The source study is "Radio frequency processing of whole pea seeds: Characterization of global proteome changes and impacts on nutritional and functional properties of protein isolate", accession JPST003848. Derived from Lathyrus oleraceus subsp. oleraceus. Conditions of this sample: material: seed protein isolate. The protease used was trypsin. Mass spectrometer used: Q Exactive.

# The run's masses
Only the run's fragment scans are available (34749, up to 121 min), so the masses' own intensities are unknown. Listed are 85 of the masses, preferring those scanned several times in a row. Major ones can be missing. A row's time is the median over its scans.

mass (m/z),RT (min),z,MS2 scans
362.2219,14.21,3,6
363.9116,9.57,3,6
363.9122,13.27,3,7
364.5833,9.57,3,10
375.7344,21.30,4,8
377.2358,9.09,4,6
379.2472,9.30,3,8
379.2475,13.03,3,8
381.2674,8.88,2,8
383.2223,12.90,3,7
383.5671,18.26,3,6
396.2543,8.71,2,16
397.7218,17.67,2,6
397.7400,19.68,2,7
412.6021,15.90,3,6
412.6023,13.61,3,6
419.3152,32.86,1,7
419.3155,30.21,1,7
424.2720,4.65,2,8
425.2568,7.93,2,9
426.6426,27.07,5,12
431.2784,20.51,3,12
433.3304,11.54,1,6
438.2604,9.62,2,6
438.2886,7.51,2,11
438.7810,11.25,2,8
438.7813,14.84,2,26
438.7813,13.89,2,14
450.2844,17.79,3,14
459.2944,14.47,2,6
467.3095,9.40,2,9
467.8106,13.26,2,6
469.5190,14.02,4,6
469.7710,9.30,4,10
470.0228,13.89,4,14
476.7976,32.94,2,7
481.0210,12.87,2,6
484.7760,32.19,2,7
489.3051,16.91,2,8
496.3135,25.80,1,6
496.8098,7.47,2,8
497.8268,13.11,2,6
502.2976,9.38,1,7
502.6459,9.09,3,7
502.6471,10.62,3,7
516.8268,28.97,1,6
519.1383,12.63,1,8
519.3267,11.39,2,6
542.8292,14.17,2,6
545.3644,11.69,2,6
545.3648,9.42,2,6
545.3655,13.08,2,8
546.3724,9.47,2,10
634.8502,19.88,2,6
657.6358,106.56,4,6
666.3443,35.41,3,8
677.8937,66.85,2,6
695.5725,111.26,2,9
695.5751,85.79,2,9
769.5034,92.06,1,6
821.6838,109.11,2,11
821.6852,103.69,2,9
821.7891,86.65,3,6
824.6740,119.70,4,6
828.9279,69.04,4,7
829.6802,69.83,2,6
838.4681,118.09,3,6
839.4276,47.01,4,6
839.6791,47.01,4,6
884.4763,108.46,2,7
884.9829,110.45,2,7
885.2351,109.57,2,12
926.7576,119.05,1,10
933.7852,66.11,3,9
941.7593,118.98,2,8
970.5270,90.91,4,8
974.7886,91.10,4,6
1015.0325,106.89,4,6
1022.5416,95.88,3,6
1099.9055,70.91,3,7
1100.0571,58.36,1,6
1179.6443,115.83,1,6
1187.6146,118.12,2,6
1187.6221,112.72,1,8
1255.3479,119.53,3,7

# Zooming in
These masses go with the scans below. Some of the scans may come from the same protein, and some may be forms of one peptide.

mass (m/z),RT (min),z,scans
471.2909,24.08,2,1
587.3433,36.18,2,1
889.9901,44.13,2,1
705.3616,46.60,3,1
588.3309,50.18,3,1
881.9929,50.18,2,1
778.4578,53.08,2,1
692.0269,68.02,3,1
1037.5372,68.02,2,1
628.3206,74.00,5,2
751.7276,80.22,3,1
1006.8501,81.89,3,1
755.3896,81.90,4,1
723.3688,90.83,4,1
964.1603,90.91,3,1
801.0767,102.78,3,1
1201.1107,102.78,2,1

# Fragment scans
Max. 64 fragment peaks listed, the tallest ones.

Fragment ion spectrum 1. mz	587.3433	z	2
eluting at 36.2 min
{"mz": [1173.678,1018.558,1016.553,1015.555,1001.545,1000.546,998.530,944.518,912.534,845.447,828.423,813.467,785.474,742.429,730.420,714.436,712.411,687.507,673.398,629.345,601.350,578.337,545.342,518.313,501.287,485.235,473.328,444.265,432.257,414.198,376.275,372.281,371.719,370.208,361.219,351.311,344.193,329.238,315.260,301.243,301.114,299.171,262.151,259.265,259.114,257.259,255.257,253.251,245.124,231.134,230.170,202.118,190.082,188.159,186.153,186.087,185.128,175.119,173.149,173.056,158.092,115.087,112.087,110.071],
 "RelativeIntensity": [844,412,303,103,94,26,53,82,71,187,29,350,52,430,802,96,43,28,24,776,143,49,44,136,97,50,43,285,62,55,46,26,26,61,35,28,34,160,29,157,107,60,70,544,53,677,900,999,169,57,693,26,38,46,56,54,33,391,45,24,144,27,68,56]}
Ion assignments:
  175.119 y1 +R
  262.151 y2 +S
  361.219 y3 +V
  432.257 y4 +A
  545.342 y5 +L
  673.398 y6 +Q
  730.420 y7 +G
  845.447 y8 +D
  329.238 b1 +(+229.16)-V
  444.265 b2 +D
  501.287 b3 +G
  629.345 b4 +Q
  742.429 b5 +L
  813.467 b6 +A
  912.534 b7 +V
  158.092 y1-NH3
  245.124 y2-NH3
  344.193 y3-NH3
  712.411 y7-H2O
  828.423 y8-NH3
  301.243 a1
  601.350 a4
  714.436 a5
  785.474 a6
  578.337 parent-H2O²⁺
  1173.678 parent
  299.171 int(GQL)
  301.114 int(DGQ)
  370.208 int(GQLA)
  414.198 int(DGQL)
  112.087 immonium R-NH3
  230.170 whole tag
Hits:
  (+229.16)-VDGQLAVSR [99%]
Source protein: protein-serine/threonine phosphatase (KIW84_044255, A0A9D4XI04)

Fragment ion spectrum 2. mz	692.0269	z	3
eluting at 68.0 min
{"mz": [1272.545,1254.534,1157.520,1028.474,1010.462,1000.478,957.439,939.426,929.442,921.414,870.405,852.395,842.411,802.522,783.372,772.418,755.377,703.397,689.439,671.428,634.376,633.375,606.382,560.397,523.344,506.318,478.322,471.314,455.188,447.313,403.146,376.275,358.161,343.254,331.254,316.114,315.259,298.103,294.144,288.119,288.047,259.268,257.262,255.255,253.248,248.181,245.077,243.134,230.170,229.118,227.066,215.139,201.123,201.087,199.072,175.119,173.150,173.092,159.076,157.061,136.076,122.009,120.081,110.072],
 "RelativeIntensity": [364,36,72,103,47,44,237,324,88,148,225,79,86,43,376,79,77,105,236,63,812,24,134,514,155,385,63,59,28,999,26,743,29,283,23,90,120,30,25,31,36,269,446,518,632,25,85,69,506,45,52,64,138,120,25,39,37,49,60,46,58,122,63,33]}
Ion assignments:
  376.275 y1 +K[+229.1629]
  447.313 y2 +A
  560.397 y3 +L
  689.439 y4 +E
  802.522 y5 +L
  343.254 b1 +[+229.1629]-L
  506.318 b2 +Y
  634.376 b3 +Q
  783.372 b4 +C[+45.9877]
  870.405 b5 +S
  957.439 b6 +S
  1028.474 b7 +A
  1157.520 b8 +E
  1272.545 b9 +D
  671.428 y4-H2O
  852.395 b5-H2O
  939.426 b6-H2O
  1010.462 b7-H2O
  1254.534 b9-H2O
  315.259 a1
  478.322 a2
  606.382 a3
  755.377 a4
  842.411 a5
  929.442 a6
  1000.478 a7
  159.076 int(SA)
  173.092 int(AE-CO)
  201.087 int(AE)
  201.123 int(DL-CO)
  215.139 int(LE-CO)
  227.066 int(ED-H2O)
  229.118 int(DL)
  243.134 int(LE)
  245.077 int(ED)
  288.119 int(SAE)
  298.103 int(AED-H2O)
  316.114 int(AED)
  358.161 int(EDL)
  403.146 int(SAED)
  136.076 immonium Y
  230.170 whole tag
Hits:
  [+229.1629]-LYQC[+45.9877]SSAEDLELAK[+229.1629] [90%]
Source protein: (S)-hydroxynitrile lyase (KIW84_042723, A0A9D4XFZ5)

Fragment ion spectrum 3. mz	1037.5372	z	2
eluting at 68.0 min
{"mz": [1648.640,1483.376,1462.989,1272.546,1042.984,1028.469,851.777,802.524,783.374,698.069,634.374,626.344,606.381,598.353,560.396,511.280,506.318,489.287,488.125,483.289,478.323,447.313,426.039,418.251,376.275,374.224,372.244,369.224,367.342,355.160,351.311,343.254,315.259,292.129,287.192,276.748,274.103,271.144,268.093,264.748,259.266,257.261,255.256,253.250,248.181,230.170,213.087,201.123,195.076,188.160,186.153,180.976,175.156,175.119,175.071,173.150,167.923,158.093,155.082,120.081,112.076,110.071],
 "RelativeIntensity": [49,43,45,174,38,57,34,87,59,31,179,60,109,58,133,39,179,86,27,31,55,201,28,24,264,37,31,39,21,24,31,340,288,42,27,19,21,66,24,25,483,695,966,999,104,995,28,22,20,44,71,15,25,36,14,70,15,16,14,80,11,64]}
Same neutral mass as scan 2, at another charge and at about the same time. Shared peaks include that scan's b3, b4, b7, b9, y1, y2, y3 and y5.
Ion assignments:
  376.275 y1 +K[+229.1629]
  447.313 y2 +A
  560.396 y3 +L
  802.524 y5 +LE
  343.254 b1 +[+229.1629]-L
  506.318 b2 +Y
  634.374 b3 +Q
  783.374 b4 +C[+45.9877]
  1028.469 b7 +SSA
  1272.546 b9 +ED
  315.259 a1
  478.323 a2
  606.381 a3
  230.170 whole tag
Hits:
  [+229.1629]-LYQC[+45.9877]SSAEDLELAK[+229.1629] [90%]
Source protein: (S)-hydroxynitrile lyase (KIW84_042723, A0A9D4XFZ5)

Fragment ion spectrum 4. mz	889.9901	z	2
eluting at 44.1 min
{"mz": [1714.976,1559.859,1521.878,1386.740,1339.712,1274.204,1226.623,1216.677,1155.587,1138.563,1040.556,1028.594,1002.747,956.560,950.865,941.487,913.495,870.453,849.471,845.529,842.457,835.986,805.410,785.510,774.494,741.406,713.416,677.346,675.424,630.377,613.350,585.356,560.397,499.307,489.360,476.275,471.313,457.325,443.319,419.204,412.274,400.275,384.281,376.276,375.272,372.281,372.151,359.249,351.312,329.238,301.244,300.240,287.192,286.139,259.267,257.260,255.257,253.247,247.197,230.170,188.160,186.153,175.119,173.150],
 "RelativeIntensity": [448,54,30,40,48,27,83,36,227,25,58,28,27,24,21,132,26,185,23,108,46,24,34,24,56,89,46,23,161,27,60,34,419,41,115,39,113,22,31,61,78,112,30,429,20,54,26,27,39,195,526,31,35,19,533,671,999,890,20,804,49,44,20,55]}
Ion assignments:
  376.276 y1 +K(+229.16)
  489.360 y2 +I
  560.397 y3 +A
  675.424 y4 +D
  774.494 y5 +V
  845.529 y6 +A
  1216.677 y9 +NQE
  329.238 b1 +(+229.16)-V
  476.275 b2 +M(+15.99)
  677.346 b4 +SN
  805.410 b5 +Q
  359.249 y1-NH3
  956.560 y7-H2O
  1386.740 y11-CH4SO
  412.274 b2-CH4SO
  499.307 b3-CH4SO
  613.350 b4-CH4SO
  741.406 b5-CH4SO
  870.453 b6-CH4SO
  941.487 b7-CH4SO
  1040.556 b8-CH4SO
  1155.587 b9-CH4SO
  1226.623 b10-CH4SO
  1339.712 b11-CH4SO
  301.244 a1
  286.139 int(AVD)
  372.151 int(NQE)
  230.170 whole tag
Hits:
  (+229.16)-VM(+15.99)SNQEAVDAIK(+229.16) [99%]
Source protein: protein-serine/threonine phosphatase (KIW84_044255, A0A9D4XI04)

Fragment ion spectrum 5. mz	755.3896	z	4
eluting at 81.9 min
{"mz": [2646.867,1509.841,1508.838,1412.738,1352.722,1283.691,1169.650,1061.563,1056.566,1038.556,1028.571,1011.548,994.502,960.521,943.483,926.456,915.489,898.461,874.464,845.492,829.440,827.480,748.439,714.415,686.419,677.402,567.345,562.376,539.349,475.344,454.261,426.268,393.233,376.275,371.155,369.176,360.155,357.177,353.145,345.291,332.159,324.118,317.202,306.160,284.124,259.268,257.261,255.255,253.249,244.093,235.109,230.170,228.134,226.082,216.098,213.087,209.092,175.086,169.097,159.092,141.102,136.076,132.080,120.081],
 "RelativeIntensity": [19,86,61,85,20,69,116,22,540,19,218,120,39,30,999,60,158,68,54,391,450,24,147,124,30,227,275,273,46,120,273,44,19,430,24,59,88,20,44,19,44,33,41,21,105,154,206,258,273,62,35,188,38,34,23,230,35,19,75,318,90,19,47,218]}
Ion assignments:
  376.275 y1 +K(+229.16)
  475.344 y2 +V
  562.376 y3 +S
  677.402 y4 +D
  748.439 y5 +A
  845.492 y6 +P
  960.521 y7 +D
  1061.563 y8 +T
  317.202 b1 +(+229.16)-S
  454.261 b2 +H
  567.345 b3 +L
  714.415 b4 +F
  829.440 b5 +D
  943.483 b6 +N
  1056.566 b7 +I
  1169.650 b8 +I
  1283.691 b9 +N
  1412.738 b10 +E
  827.480 y6-H2O
  926.456 b6-NH3
  1038.556 b7-H2O
  426.268 a2
  539.349 a3
  686.419 a4
  915.489 a6
  1028.571 a7
  141.102 int(PA-CO)
  169.097 int(PA)
  213.087 int(PD)
  216.098 int(NE-CO)
  226.082 int(NE-H2O)
  228.134 int(NI)
  244.093 int(NE)
  284.124 int(DPA)
  357.177 int(INE)
  360.155 int(PDF)
  371.155 int(PADS)
  120.081 immonium F
  159.092 immonium W
  230.170 whole tag
Hits:
  (+229.16)-SHLFDNIINEPDFWTDPADSVK(+229.16) [99%]
Source protein: protein-serine/threonine phosphatase (KIW84_044255, A0A9D4XI04)

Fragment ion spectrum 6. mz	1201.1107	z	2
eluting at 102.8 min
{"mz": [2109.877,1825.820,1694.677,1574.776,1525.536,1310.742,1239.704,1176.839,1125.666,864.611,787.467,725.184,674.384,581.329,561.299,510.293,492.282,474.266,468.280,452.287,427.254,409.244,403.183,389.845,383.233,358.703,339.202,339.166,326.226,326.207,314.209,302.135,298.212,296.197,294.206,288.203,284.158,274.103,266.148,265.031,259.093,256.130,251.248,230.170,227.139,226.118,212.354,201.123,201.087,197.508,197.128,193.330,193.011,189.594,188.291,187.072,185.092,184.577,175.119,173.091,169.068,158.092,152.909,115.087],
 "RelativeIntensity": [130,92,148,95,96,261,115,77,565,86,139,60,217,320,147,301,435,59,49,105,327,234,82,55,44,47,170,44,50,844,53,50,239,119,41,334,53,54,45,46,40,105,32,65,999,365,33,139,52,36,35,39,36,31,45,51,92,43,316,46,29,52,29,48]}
Ion assignments:
  175.119 y1 +R
  288.203 y2 +L
  474.266 y4 +GE
  561.299 y5 +S
  674.384 y6 +L
  787.467 y7 +I
  1125.666 y10 +PQL
  1239.704 y11 +N
  1310.742 y12 +A
  1574.776 y14 +C[+45.9877]D
  227.139 b2 +[+42.0106]-AL
  326.207 b3 +V
  427.254 b4 +T
  158.092 y1-NH3
  409.244 b4-H2O
  510.293 b5-H2O
  581.329 b6-H2O
  298.212 a3
  173.091 int(TA)
  187.072 int(DA)
  201.087 int(AE)
  201.123 int(VT)
  226.118 int(PQ)
  265.031 int(C[+45.9877]D)
  274.103 int(SGE)
  296.197 int(LVT-H2O)
  302.135 int(TAE)
  314.209 int(LVT)
  339.202 int(PQL)
  403.183 int(TTAE)
  452.287 int(PQLI)
Hits:
  [+42.0106]-ALVTTAEVC[+45.9877]DANPQLILSGELR [90%]
Source protein: 4-hydroxy-4-methyl-2-oxoglutarate aldolase (KIW84_033423, A0A9D4XWV6)

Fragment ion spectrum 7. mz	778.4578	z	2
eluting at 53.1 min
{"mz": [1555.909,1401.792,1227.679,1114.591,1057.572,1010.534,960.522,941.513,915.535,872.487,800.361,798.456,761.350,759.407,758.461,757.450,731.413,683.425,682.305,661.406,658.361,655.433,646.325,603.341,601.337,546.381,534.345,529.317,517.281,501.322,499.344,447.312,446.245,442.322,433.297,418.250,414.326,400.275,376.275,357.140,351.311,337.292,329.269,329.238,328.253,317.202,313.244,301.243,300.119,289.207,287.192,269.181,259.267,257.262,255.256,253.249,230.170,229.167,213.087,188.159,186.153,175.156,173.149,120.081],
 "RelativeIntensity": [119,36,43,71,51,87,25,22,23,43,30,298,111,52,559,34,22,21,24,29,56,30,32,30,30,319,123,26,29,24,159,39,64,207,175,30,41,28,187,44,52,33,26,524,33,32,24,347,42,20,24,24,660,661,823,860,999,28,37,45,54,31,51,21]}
Ion assignments:
  376.275 y1 +K(+229.16)
  433.297 y2 +G
  546.381 y3 +L
  661.406 y4 +D
  758.461 y5 +P
  960.522 y7 +SD
  1057.572 y8 +P
  1114.591 y9 +G
  1227.679 y10 +L
  329.238 b1 +(+229.16)-V
  442.322 b2 +L
  499.344 b3 +G
  683.425 b5 +PS
  798.456 b6 +D
  1010.534 b8 +PD
  301.243 a1
  414.326 a2
  655.433 a5
  1555.909 parent
  300.119 int(PSD)
  357.140 int(GPSD)
  230.170 whole tag
Hits:
  (+229.16)-VLGPSDPDLGK(+229.16) [99%]
Source protein: protein-serine/threonine phosphatase (KIW84_044255, A0A9D4XI04)

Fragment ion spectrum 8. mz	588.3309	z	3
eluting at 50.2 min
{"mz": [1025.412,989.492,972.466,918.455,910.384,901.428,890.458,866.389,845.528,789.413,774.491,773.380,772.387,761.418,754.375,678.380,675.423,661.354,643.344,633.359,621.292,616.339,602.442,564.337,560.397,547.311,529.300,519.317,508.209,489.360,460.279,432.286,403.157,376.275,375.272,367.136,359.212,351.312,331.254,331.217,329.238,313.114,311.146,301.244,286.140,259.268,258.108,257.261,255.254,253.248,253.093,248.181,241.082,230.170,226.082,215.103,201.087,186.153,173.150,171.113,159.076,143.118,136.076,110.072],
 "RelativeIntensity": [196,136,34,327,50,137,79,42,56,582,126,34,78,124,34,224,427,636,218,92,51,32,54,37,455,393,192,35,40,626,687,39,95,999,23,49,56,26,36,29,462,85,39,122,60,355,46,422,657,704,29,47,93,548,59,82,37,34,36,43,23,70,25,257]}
Relative to scan 4, this peptide measures about 15.99 Da lighter. The peaks in common include scan 4's b1, y1, y2, y3, y4, y5 and y6. Shifted by that mass: scan 4's b2 to 460.279, b4 to 661.354, b5 to 789.413.
Ion assignments:
  376.275 y1 +K(+229.16)
  489.360 y2 +I
  560.397 y3 +A
  675.423 y4 +D
  774.491 y5 +V
  845.528 y6 +A
  329.238 b1 +(+229.16)-V
  460.279 b2 +M
  547.311 b3 +S
  661.354 b4 +N
  789.413 b5 +Q
  918.455 b6 +E
  989.492 b7 +A
  529.300 b3-H2O
  643.344 b4-H2O
  772.387 b5-NH3
  901.428 b6-NH3
  972.466 b7-NH3
  301.244 a1
  432.286 a2
  519.317 a3
  633.359 a4
  761.418 a5
  890.458 a6
  143.118 int(AV-CO)
  171.113 int(AV)
  201.087 int(EA)
  215.103 int(VD)
  258.108 int(QE)
  286.140 int(AVD)
  230.170 whole tag
Hits:
  (+229.16)-VMSNQEAVDAIK(+229.16) [99%]
Source protein: protein-serine/threonine phosphatase (KIW84_044255, A0A9D4XI04)

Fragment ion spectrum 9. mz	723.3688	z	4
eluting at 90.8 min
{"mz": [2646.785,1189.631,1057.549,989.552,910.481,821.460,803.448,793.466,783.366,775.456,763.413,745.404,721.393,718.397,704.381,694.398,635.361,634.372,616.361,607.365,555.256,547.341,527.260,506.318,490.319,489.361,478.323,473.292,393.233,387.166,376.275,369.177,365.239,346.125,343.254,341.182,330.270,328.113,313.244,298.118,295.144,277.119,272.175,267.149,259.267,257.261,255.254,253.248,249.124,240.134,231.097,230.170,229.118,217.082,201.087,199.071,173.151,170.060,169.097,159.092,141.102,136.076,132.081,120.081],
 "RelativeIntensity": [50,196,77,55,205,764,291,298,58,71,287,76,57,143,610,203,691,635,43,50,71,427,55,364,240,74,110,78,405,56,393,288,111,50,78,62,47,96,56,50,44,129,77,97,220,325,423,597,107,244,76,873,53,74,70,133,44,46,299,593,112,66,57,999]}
Ion assignments:
  376.275 y1 +K(+229.16)
  490.319 y2 +N
  547.341 y3 +G
  634.372 y4 +S
  763.413 y5 +E
  910.481 y6 +F
  1057.549 y7 +F
  393.233 b1 +(+229.16)-Y
  506.318 b2 +I
  635.361 b3 +E
  821.460 b5 +SV
  989.552 b7 +PA
  1189.631 b9 +AE
  473.292 y2-NH3
  616.361 y4-H2O
  745.404 y5-H2O
  704.381 b4-H2O
  803.448 b5-H2O
  365.239 a1
  478.323 a2
  607.365 a3
  793.466 a5
  141.102 int(PA-CO)
  169.097 int(PA)
  199.071 int(ES-H2O)
  201.087 int(AE)
  217.082 int(ES)
  229.118 int(LD)
  231.097 int(TE)
  240.134 int(PAA)
  249.124 int(EF-CO)
  267.149 int(FF-CO)
  277.119 int(EF)
  295.144 int(FF)
  328.113 int(DTE-H2O)
  346.125 int(DTE)
  369.177 int(PAAE)
  387.166 int(AEW)
  555.256 int(PAAEW)
  120.081 immonium F
  136.076 immonium Y
  159.092 immonium W
  230.170 whole tag
Hits:
  (+229.16)-YIESVPAAEWLDTEFFESGNK(+229.16) [99%]
Source protein: (S)-hydroxynitrile lyase (KIW84_042723, A0A9D4XFZ5)

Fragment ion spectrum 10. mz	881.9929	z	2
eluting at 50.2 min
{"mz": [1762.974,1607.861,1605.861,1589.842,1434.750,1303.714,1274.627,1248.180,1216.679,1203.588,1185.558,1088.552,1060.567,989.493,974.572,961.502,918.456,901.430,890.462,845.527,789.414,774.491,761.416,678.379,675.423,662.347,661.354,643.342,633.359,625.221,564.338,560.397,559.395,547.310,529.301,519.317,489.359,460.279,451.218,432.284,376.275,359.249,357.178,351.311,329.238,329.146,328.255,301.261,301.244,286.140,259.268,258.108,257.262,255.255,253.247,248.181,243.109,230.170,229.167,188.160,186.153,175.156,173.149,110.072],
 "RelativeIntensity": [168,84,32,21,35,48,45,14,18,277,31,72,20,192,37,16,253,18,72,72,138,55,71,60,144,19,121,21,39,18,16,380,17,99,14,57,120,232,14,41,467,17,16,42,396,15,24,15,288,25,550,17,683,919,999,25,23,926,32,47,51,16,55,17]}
Same neutral mass as scan 8, at another charge and at about the same time. Recurring here: scan 8's b6, b7, y1, y2, y3, y4, y5 and y6.
Ion assignments:
  376.275 y1 +K(+229.16)
  489.359 y2 +I
  560.397 y3 +A
  675.423 y4 +D
  774.491 y5 +V
  845.527 y6 +A
  974.572 y7 +E
  1216.679 y9 +NQ
  1303.714 y10 +S
  1434.750 y11 +M
  329.238 b1 +(+229.16)-V
  460.279 b2 +M
  547.310 b3 +S
  661.354 b4 +N
  789.414 b5 +Q
  918.456 b6 +E
  989.493 b7 +A
  1088.552 b8 +V
  1203.588 b9 +D
  1274.627 b10 +A
  359.249 y1-NH3
  529.301 b3-H2O
  643.342 b4-H2O
  901.430 b6-NH3
  301.244 a1
  432.284 a2
  519.317 a3
  633.359 a4
  761.416 a5
  890.462 a6
  961.502 a7
  1060.567 a8
  1762.974 parent
  243.109 int(NQ)
  258.108 int(QE)
  286.140 int(AVD)
  329.146 int(QEA)
  357.178 int(AVDA)
  230.170 whole tag
Hits:
  (+229.16)-VMSNQEAVDAIK(+229.16) [99%]
Source protein: protein-serine/threonine phosphatase (KIW84_044255, A0A9D4XI04)

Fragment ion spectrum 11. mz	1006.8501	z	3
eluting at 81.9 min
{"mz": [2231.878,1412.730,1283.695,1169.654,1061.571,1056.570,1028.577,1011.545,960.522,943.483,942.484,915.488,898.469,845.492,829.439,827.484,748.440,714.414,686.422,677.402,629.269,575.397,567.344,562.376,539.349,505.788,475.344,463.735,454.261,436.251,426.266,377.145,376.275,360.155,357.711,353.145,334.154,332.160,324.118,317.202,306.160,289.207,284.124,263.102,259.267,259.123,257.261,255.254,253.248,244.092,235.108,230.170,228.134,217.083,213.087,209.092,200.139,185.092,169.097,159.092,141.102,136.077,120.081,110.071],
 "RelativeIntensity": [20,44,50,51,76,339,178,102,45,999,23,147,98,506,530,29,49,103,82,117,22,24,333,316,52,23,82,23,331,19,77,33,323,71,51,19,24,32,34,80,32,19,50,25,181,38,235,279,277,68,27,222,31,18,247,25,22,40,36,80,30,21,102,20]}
The same neutral mass as scan 5, in a different charge state and at about the same time. The peaks in common include scan 5's y1, y2, y3, y4, y5, y6, y7 and y8.
Ion assignments:
  376.275 y1 +K(+229.16)
  475.344 y2 +V
  562.376 y3 +S
  677.402 y4 +D
  748.440 y5 +A
  845.492 y6 +P
  960.522 y7 +D
  1061.571 y8 +T
  317.202 b1 +(+229.16)-S
  454.261 b2 +H
  567.344 b3 +L
  714.414 b4 +F
  357.711 b4²⁺
  829.439 b5 +D
  943.483 b6 +N
  1056.570 b7 +I
  1169.654 b8 +I
  1283.695 b9 +N
  1412.730 b10 +E
  827.484 y6-H2O
  436.251 b2-H2O
  463.735 b6-NH3²⁺
  289.207 a1
  426.266 a2
  539.349 a3
  686.422 a4
  915.488 a6
  1028.577 a7
  141.102 int(PA-CO)
  169.097 int(PA)
  185.092 int(PD-CO)
  200.139 int(NI-CO)
  213.087 int(PD)
  217.083 int(TD)
  228.134 int(NI)
  235.108 int(FD-CO)
  244.092 int(NE)
  263.102 int(FD)
  284.124 int(DPA)
  306.160 int(FW-CO)
  334.154 int(FW)
  360.155 int(PDF)
  377.145 int(FDN)
  110.071 immonium H
  120.081 immonium F
  159.092 immonium W
  230.170 whole tag
Hits:
  (+229.16)-SHLFDNIINEPDFWTDPADSVK(+229.16) [99%]
Source protein: protein-serine/threonine phosphatase (KIW84_044255, A0A9D4XI04)

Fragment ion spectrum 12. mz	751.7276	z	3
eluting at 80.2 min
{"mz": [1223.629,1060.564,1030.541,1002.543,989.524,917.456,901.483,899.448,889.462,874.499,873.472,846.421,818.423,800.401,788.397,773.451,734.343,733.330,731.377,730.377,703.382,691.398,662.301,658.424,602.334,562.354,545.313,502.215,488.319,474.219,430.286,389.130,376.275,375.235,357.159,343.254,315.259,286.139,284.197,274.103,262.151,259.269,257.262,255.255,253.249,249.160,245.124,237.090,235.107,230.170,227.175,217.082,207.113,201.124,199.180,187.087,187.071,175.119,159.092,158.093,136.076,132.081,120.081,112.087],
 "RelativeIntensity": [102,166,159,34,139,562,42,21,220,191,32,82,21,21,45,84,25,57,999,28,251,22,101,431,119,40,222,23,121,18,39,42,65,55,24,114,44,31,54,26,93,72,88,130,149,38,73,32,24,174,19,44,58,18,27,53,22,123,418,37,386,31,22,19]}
Ion assignments:
  175.119 y1 +R
  262.151 y2 +S
  375.235 y3 +I
  488.319 y4 +L
  658.424 y6 +GI
  773.451 y7 +D
  874.499 y8 +T
  989.524 y9 +D
  1060.564 y10 +A
  1223.629 y11 +Y
  343.254 b1 +(+229.16)-I
  430.286 b2 +S
  545.313 b3 +D
  602.334 b4 +G
  731.377 b5 +E
  917.456 b6 +W
  1030.541 b7 +L
  158.093 y1-NH3
  245.124 y2-NH3
  846.421 y15-NH3²⁺
  899.448 b6-H2O
  315.259 a1
  703.382 a5
  889.462 a6
  1002.543 a7
  187.071 int(GE)
  199.180 int(IL-CO)
  201.124 int(IS)
  207.113 int(YA-CO)
  217.082 int(DT)
  227.175 int(IL)
  235.107 int(YA)
  274.103 int(TDG)
  284.197 int(GIL)
  286.139 int(DGI)
  389.130 int(SDGE)
  112.087 immonium R-NH3
  136.076 immonium Y
  159.092 immonium W
  230.170 whole tag
Hits:
  (+229.16)-ISDGEWLYADTDGILISR [99%]
Source protein: 4-hydroxy-4-methyl-2-oxoglutarate aldolase (KIW84_033423, A0A9D4XWV6)

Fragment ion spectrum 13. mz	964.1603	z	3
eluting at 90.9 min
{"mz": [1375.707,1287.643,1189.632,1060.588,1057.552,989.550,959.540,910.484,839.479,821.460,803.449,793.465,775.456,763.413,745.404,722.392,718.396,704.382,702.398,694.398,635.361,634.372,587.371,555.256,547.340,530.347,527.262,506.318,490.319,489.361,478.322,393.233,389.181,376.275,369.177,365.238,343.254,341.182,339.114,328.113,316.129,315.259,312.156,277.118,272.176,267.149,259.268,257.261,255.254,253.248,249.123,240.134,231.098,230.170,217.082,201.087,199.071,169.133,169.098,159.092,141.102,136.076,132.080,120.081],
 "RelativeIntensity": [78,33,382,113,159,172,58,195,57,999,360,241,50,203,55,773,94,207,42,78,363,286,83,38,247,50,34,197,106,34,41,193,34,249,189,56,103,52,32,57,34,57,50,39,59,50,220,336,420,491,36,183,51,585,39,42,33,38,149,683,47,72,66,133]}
Same neutral mass as scan 9, at another charge and at about the same time. Recurring here: that scan's b9, y1, y2, y3, y4, y5, y6 and y7.
Ion assignments:
  376.275 y1 +K(+229.16)
  490.319 y2 +N
  547.340 y3 +G
  634.372 y4 +S
  763.413 y5 +E
  910.484 y6 +F
  1057.552 y7 +F
  1287.643 y9 +TE
  393.233 b1 +(+229.16)-Y
  506.318 b2 +I
  635.361 b3 +E
  722.392 b4 +S
  821.460 b5 +V
  989.550 b7 +PA
  1060.588 b8 +A
  1189.632 b9 +E
  1375.707 b10 +W
  745.404 y5-H2O
  704.382 b4-H2O
  803.449 b5-H2O
  365.238 a1
  478.322 a2
  694.398 a4
  793.465 a5
  141.102 int(PA-CO)
  169.098 int(PA)
  199.071 int(ES-H2O)
  201.087 int(AE)
  217.082 int(ES)
  231.098 int(TE)
  240.134 int(PAA)
  249.123 int(EF-CO)
  277.118 int(EF)
  316.129 int(EW)
  369.177 int(PAAE)
  555.256 int(PAAEW)
  120.081 immonium F
  136.076 immonium Y
  159.092 immonium W
  230.170 whole tag
Hits:
  (+229.16)-YIESVPAAEWLDTEFFESGNK(+229.16) [99%]
Source protein: (S)-hydroxynitrile lyase (KIW84_042723, A0A9D4XFZ5)

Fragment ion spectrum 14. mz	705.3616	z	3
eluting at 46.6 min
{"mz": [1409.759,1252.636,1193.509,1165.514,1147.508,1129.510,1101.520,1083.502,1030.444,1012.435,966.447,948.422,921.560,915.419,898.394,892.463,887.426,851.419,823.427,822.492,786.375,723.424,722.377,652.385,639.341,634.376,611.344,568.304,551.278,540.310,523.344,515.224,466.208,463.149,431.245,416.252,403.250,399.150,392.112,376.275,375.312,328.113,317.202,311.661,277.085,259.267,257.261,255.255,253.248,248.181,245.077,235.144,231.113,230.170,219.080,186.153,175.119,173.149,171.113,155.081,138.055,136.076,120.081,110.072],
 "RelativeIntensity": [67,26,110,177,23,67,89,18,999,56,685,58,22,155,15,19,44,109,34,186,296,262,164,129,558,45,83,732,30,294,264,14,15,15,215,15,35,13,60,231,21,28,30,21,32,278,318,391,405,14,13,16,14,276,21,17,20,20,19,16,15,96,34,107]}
Ion assignments:
  376.275 y1 +K(+229.16)
  523.344 y2 +F
  652.385 y3 +E
  723.424 y4 +A
  822.492 y5 +V
  921.560 y6 +V
  317.202 b1 +(+229.16)-S
  431.245 b2 +N
  568.304 b3 +H
  639.341 b4 +A
  786.375 b5 +M(+15.99)
  915.419 b6 +E
  1030.444 b7 +D
  1193.509 b8 +Y
  634.376 y3-H2O
  551.278 b3-NH3
  311.661 b4-NH3²⁺
  722.377 b5-CH4SO
  851.419 b6-CH4SO
  898.394 b6-NH3
  966.447 b7-CH4SO
  1012.435 b7-H2O
  1129.510 b8-CH4SO
  403.250 a2
  540.310 a3
  611.344 a4
  887.426 a6
  1165.514 a8
  171.113 int(VA)
  219.080 int(AM(+15.99))
  245.077 int(ED)
  277.085 int(M(+15.99)E)
  392.112 int(M(+15.99)ED)
  463.149 int(AM(+15.99)ED)
  110.072 immonium H
  120.081 immonium F
  136.076 immonium Y
  230.170 whole tag
Hits:
  (+229.16)-SNHAM(+15.99)EDYVVAEFK(+229.16) [99%]
Source protein: protein-serine/threonine phosphatase (KIW84_044255, A0A9D4XI04)

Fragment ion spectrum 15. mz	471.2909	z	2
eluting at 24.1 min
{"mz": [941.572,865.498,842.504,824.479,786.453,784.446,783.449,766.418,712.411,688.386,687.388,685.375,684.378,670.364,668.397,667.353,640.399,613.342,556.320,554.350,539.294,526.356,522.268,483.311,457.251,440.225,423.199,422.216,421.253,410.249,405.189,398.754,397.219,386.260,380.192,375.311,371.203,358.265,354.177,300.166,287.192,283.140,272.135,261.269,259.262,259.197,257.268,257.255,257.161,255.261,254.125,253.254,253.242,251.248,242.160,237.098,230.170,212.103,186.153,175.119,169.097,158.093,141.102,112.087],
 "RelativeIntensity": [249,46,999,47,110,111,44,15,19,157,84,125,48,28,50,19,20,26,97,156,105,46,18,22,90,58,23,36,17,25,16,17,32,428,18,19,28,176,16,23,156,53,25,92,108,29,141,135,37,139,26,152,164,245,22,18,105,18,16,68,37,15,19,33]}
Ion assignments:
  556.320 y5
  287.192 b1 +(+229.16)-G
  386.260 b2 +V
  483.311 b3 +P
  554.350 b4 +A
  668.397 b5 +N
  257.161 y2-NH3
  371.203 y3-NH3
  539.294 y5-NH3
  259.197 a1
  358.265 a2
  526.356 a4
  640.399 a5
  941.572 parent
  283.140 int(PAN)
  112.087 immonium R-NH3
  230.170 whole tag
Hits:
  (+229.16)-GVPANRV [99%]
Source protein: Uncharacterized protein (KIW84_064889, A0A9D4WDY2)

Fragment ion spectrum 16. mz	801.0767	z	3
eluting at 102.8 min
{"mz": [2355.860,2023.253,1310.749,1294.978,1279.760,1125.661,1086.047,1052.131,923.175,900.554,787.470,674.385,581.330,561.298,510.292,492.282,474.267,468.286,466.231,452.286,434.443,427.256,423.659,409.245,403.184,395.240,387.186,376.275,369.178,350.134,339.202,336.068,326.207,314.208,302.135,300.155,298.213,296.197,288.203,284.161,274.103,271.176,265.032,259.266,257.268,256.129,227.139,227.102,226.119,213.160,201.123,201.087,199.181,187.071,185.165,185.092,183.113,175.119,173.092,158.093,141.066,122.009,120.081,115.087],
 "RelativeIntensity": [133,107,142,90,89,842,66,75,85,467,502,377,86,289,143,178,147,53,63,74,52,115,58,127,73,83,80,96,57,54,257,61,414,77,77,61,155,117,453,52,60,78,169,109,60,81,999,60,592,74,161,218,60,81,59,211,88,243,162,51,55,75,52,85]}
The same neutral mass as scan 6, in a different charge state and at about the same time. The peaks in common include scan 6's y1, y2, y4, y5, y6, y7, y10 and y12.
Ion assignments:
  175.119 y1 +R
  288.203 y2 +L
  474.267 y4 +GE
  561.298 y5 +S
  674.385 y6 +L
  787.470 y7 +I
  900.554 y8 +L
  1125.661 y10 +PQ
  1310.749 y12 +AN
  227.139 b2 +[+42.0106]-AL
  326.207 b3 +V
  427.256 b4 +T
  158.093 y1-NH3
  271.176 y2-NH3
  409.245 b4-H2O
  510.292 b5-H2O
  581.330 b6-H2O
  298.213 a3
  173.092 int(TA)
  183.113 int(VT-H2O)
  185.165 int(LV-CO)
  187.071 int(DA)
  201.087 int(AE)
  201.123 int(VT)
  213.160 int(LV)
  226.119 int(PQ)
  265.032 int(C[+45.9877]D)
  274.103 int(SGE)
  296.197 int(LVT-H2O)
  300.155 int(AEV)
  302.135 int(TAE)
  314.208 int(LVT)
  336.068 int(C[+45.9877]DA)
  339.202 int(PQL)
  387.186 int(LSGE)
  403.184 int(TTAE)
  452.286 int(PQLI)
Hits:
  [+42.0106]-ALVTTAEVC[+45.9877]DANPQLILSGELR [90%]
Source protein: 4-hydroxy-4-methyl-2-oxoglutarate aldolase (KIW84_033423, A0A9D4XWV6)

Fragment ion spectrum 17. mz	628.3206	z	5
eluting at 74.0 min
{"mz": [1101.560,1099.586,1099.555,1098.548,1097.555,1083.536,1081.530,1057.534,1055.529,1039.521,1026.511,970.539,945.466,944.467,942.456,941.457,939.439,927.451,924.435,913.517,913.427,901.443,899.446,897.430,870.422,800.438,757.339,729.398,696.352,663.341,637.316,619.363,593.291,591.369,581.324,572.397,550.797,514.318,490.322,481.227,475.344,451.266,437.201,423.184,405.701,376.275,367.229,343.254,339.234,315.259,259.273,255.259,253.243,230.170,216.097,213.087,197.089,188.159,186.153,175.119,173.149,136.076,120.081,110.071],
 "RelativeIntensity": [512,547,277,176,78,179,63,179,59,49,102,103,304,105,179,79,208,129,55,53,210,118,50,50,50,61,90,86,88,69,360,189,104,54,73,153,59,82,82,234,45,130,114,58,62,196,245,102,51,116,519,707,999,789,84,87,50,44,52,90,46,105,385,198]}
Ion assignments:
  175.119 y1 +R
  451.266 y3 +YL
  663.341 y5 +PD
  1057.534 y9
  367.229 b1 +(+229.16)-H
  581.324 b3 +VD
  696.352 b4 +D
  405.701 b5²⁺ +N
  939.439 b6 +E
  899.446 b14-H2O²⁺
  339.234 a1
  110.071 immonium H
  120.081 immonium F
  136.076 immonium Y
  230.170 whole tag
Hits:
  (+229.16)-HVDDNELGLFAIFDGHAGHTVPDYLR [90%]
Source protein: protein-serine/threonine phosphatase (KIW84_044255, A0A9D4XI04)

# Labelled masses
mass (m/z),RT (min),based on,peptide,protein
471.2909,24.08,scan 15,(+229.16)-GVPANRV,Uncharacterized protein (A0A9D4WDY2)
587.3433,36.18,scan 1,(+229.16)-VDGQLAVSR,protein-serine/threonine phosphatase (A0A9D4XI04)
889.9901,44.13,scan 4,(+229.16)-VM(+15.99)SNQEAVDAIK(+229.16),protein-serine/threonine phosphatase (A0A9D4XI04)
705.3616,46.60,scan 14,(+229.16)-SNHAM(+15.99)EDYVVAEFK(+229.16),protein-serine/threonine phosphatase (A0A9D4XI04)
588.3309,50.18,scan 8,(+229.16)-VMSNQEAVDAIK(+229.16),protein-serine/threonine phosphatase (A0A9D4XI04)
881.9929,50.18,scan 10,(+229.16)-VMSNQEAVDAIK(+229.16),protein-serine/threonine phosphatase (A0A9D4XI04)
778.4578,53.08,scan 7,(+229.16)-VLGPSDPDLGK(+229.16),protein-serine/threonine phosphatase (A0A9D4XI04)
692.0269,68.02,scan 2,[+229.1629]-LYQC[+45.9877]SSAEDLELAK[+229.1629],(S)-hydroxynitrile lyase (A0A9D4XFZ5)
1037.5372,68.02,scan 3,[+229.1629]-LYQC[+45.9877]SSAEDLELAK[+229.1629],(S)-hydroxynitrile lyase (A0A9D4XFZ5)
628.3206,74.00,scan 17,(+229.16)-HVDDNELGLFAIFDGHAGHTVPDYLR,protein-serine/threonine phosphatase (A0A9D4XI04)
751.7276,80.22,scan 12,(+229.16)-ISDGEWLYADTDGILISR,4-hydroxy-4-methyl-2-oxoglutarate aldolase (A0A9D4XWV6)
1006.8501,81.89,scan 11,(+229.16)-SHLFDNIINEPDFWTDPADSVK(+229.16),protein-serine/threonine phosphatase (A0A9D4XI04)
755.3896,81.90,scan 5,(+229.16)-SHLFDNIINEPDFWTDPADSVK(+229.16),protein-serine/threonine phosphatase (A0A9D4XI04)
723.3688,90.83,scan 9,(+229.16)-YIESVPAAEWLDTEFFESGNK(+229.16),(S)-hydroxynitrile lyase (A0A9D4XFZ5)
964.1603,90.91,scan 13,(+229.16)-YIESVPAAEWLDTEFFESGNK(+229.16),(S)-hydroxynitrile lyase (A0A9D4XFZ5)
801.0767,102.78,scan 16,[+42.0106]-ALVTTAEVC[+45.9877]DANPQLILSGELR,4-hydroxy-4-methyl-2-oxoglutarate aldolase (A0A9D4XWV6)
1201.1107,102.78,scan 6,[+42.0106]-ALVTTAEVC[+45.9877]DANPQLILSGELR,4-hydroxy-4-methyl-2-oxoglutarate aldolase (A0A9D4XWV6)

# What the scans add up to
- Scans 1, 4, 5, 7, 8, 10, 11, 14 and 17: 6 peptides of protein-serine/threonine phosphatase (KIW84_044255, A0A9D4XI04). These scans cover residues 19-29, 49-110, 196-204 and 243-254 of its 287 residues.
- Scans 2, 3, 9 and 13: 2 peptides of (S)-hydroxynitrile lyase (KIW84_042723, A0A9D4XFZ5). These scans cover residues 127-147 and 161-174 of its 262 residues.
- Scans 6, 12 and 16: 2 peptides of 4-hydroxy-4-methyl-2-oxoglutarate aldolase (KIW84_033423, A0A9D4XWV6). These scans cover residues 2-23 and 144-161 of its 166 residues.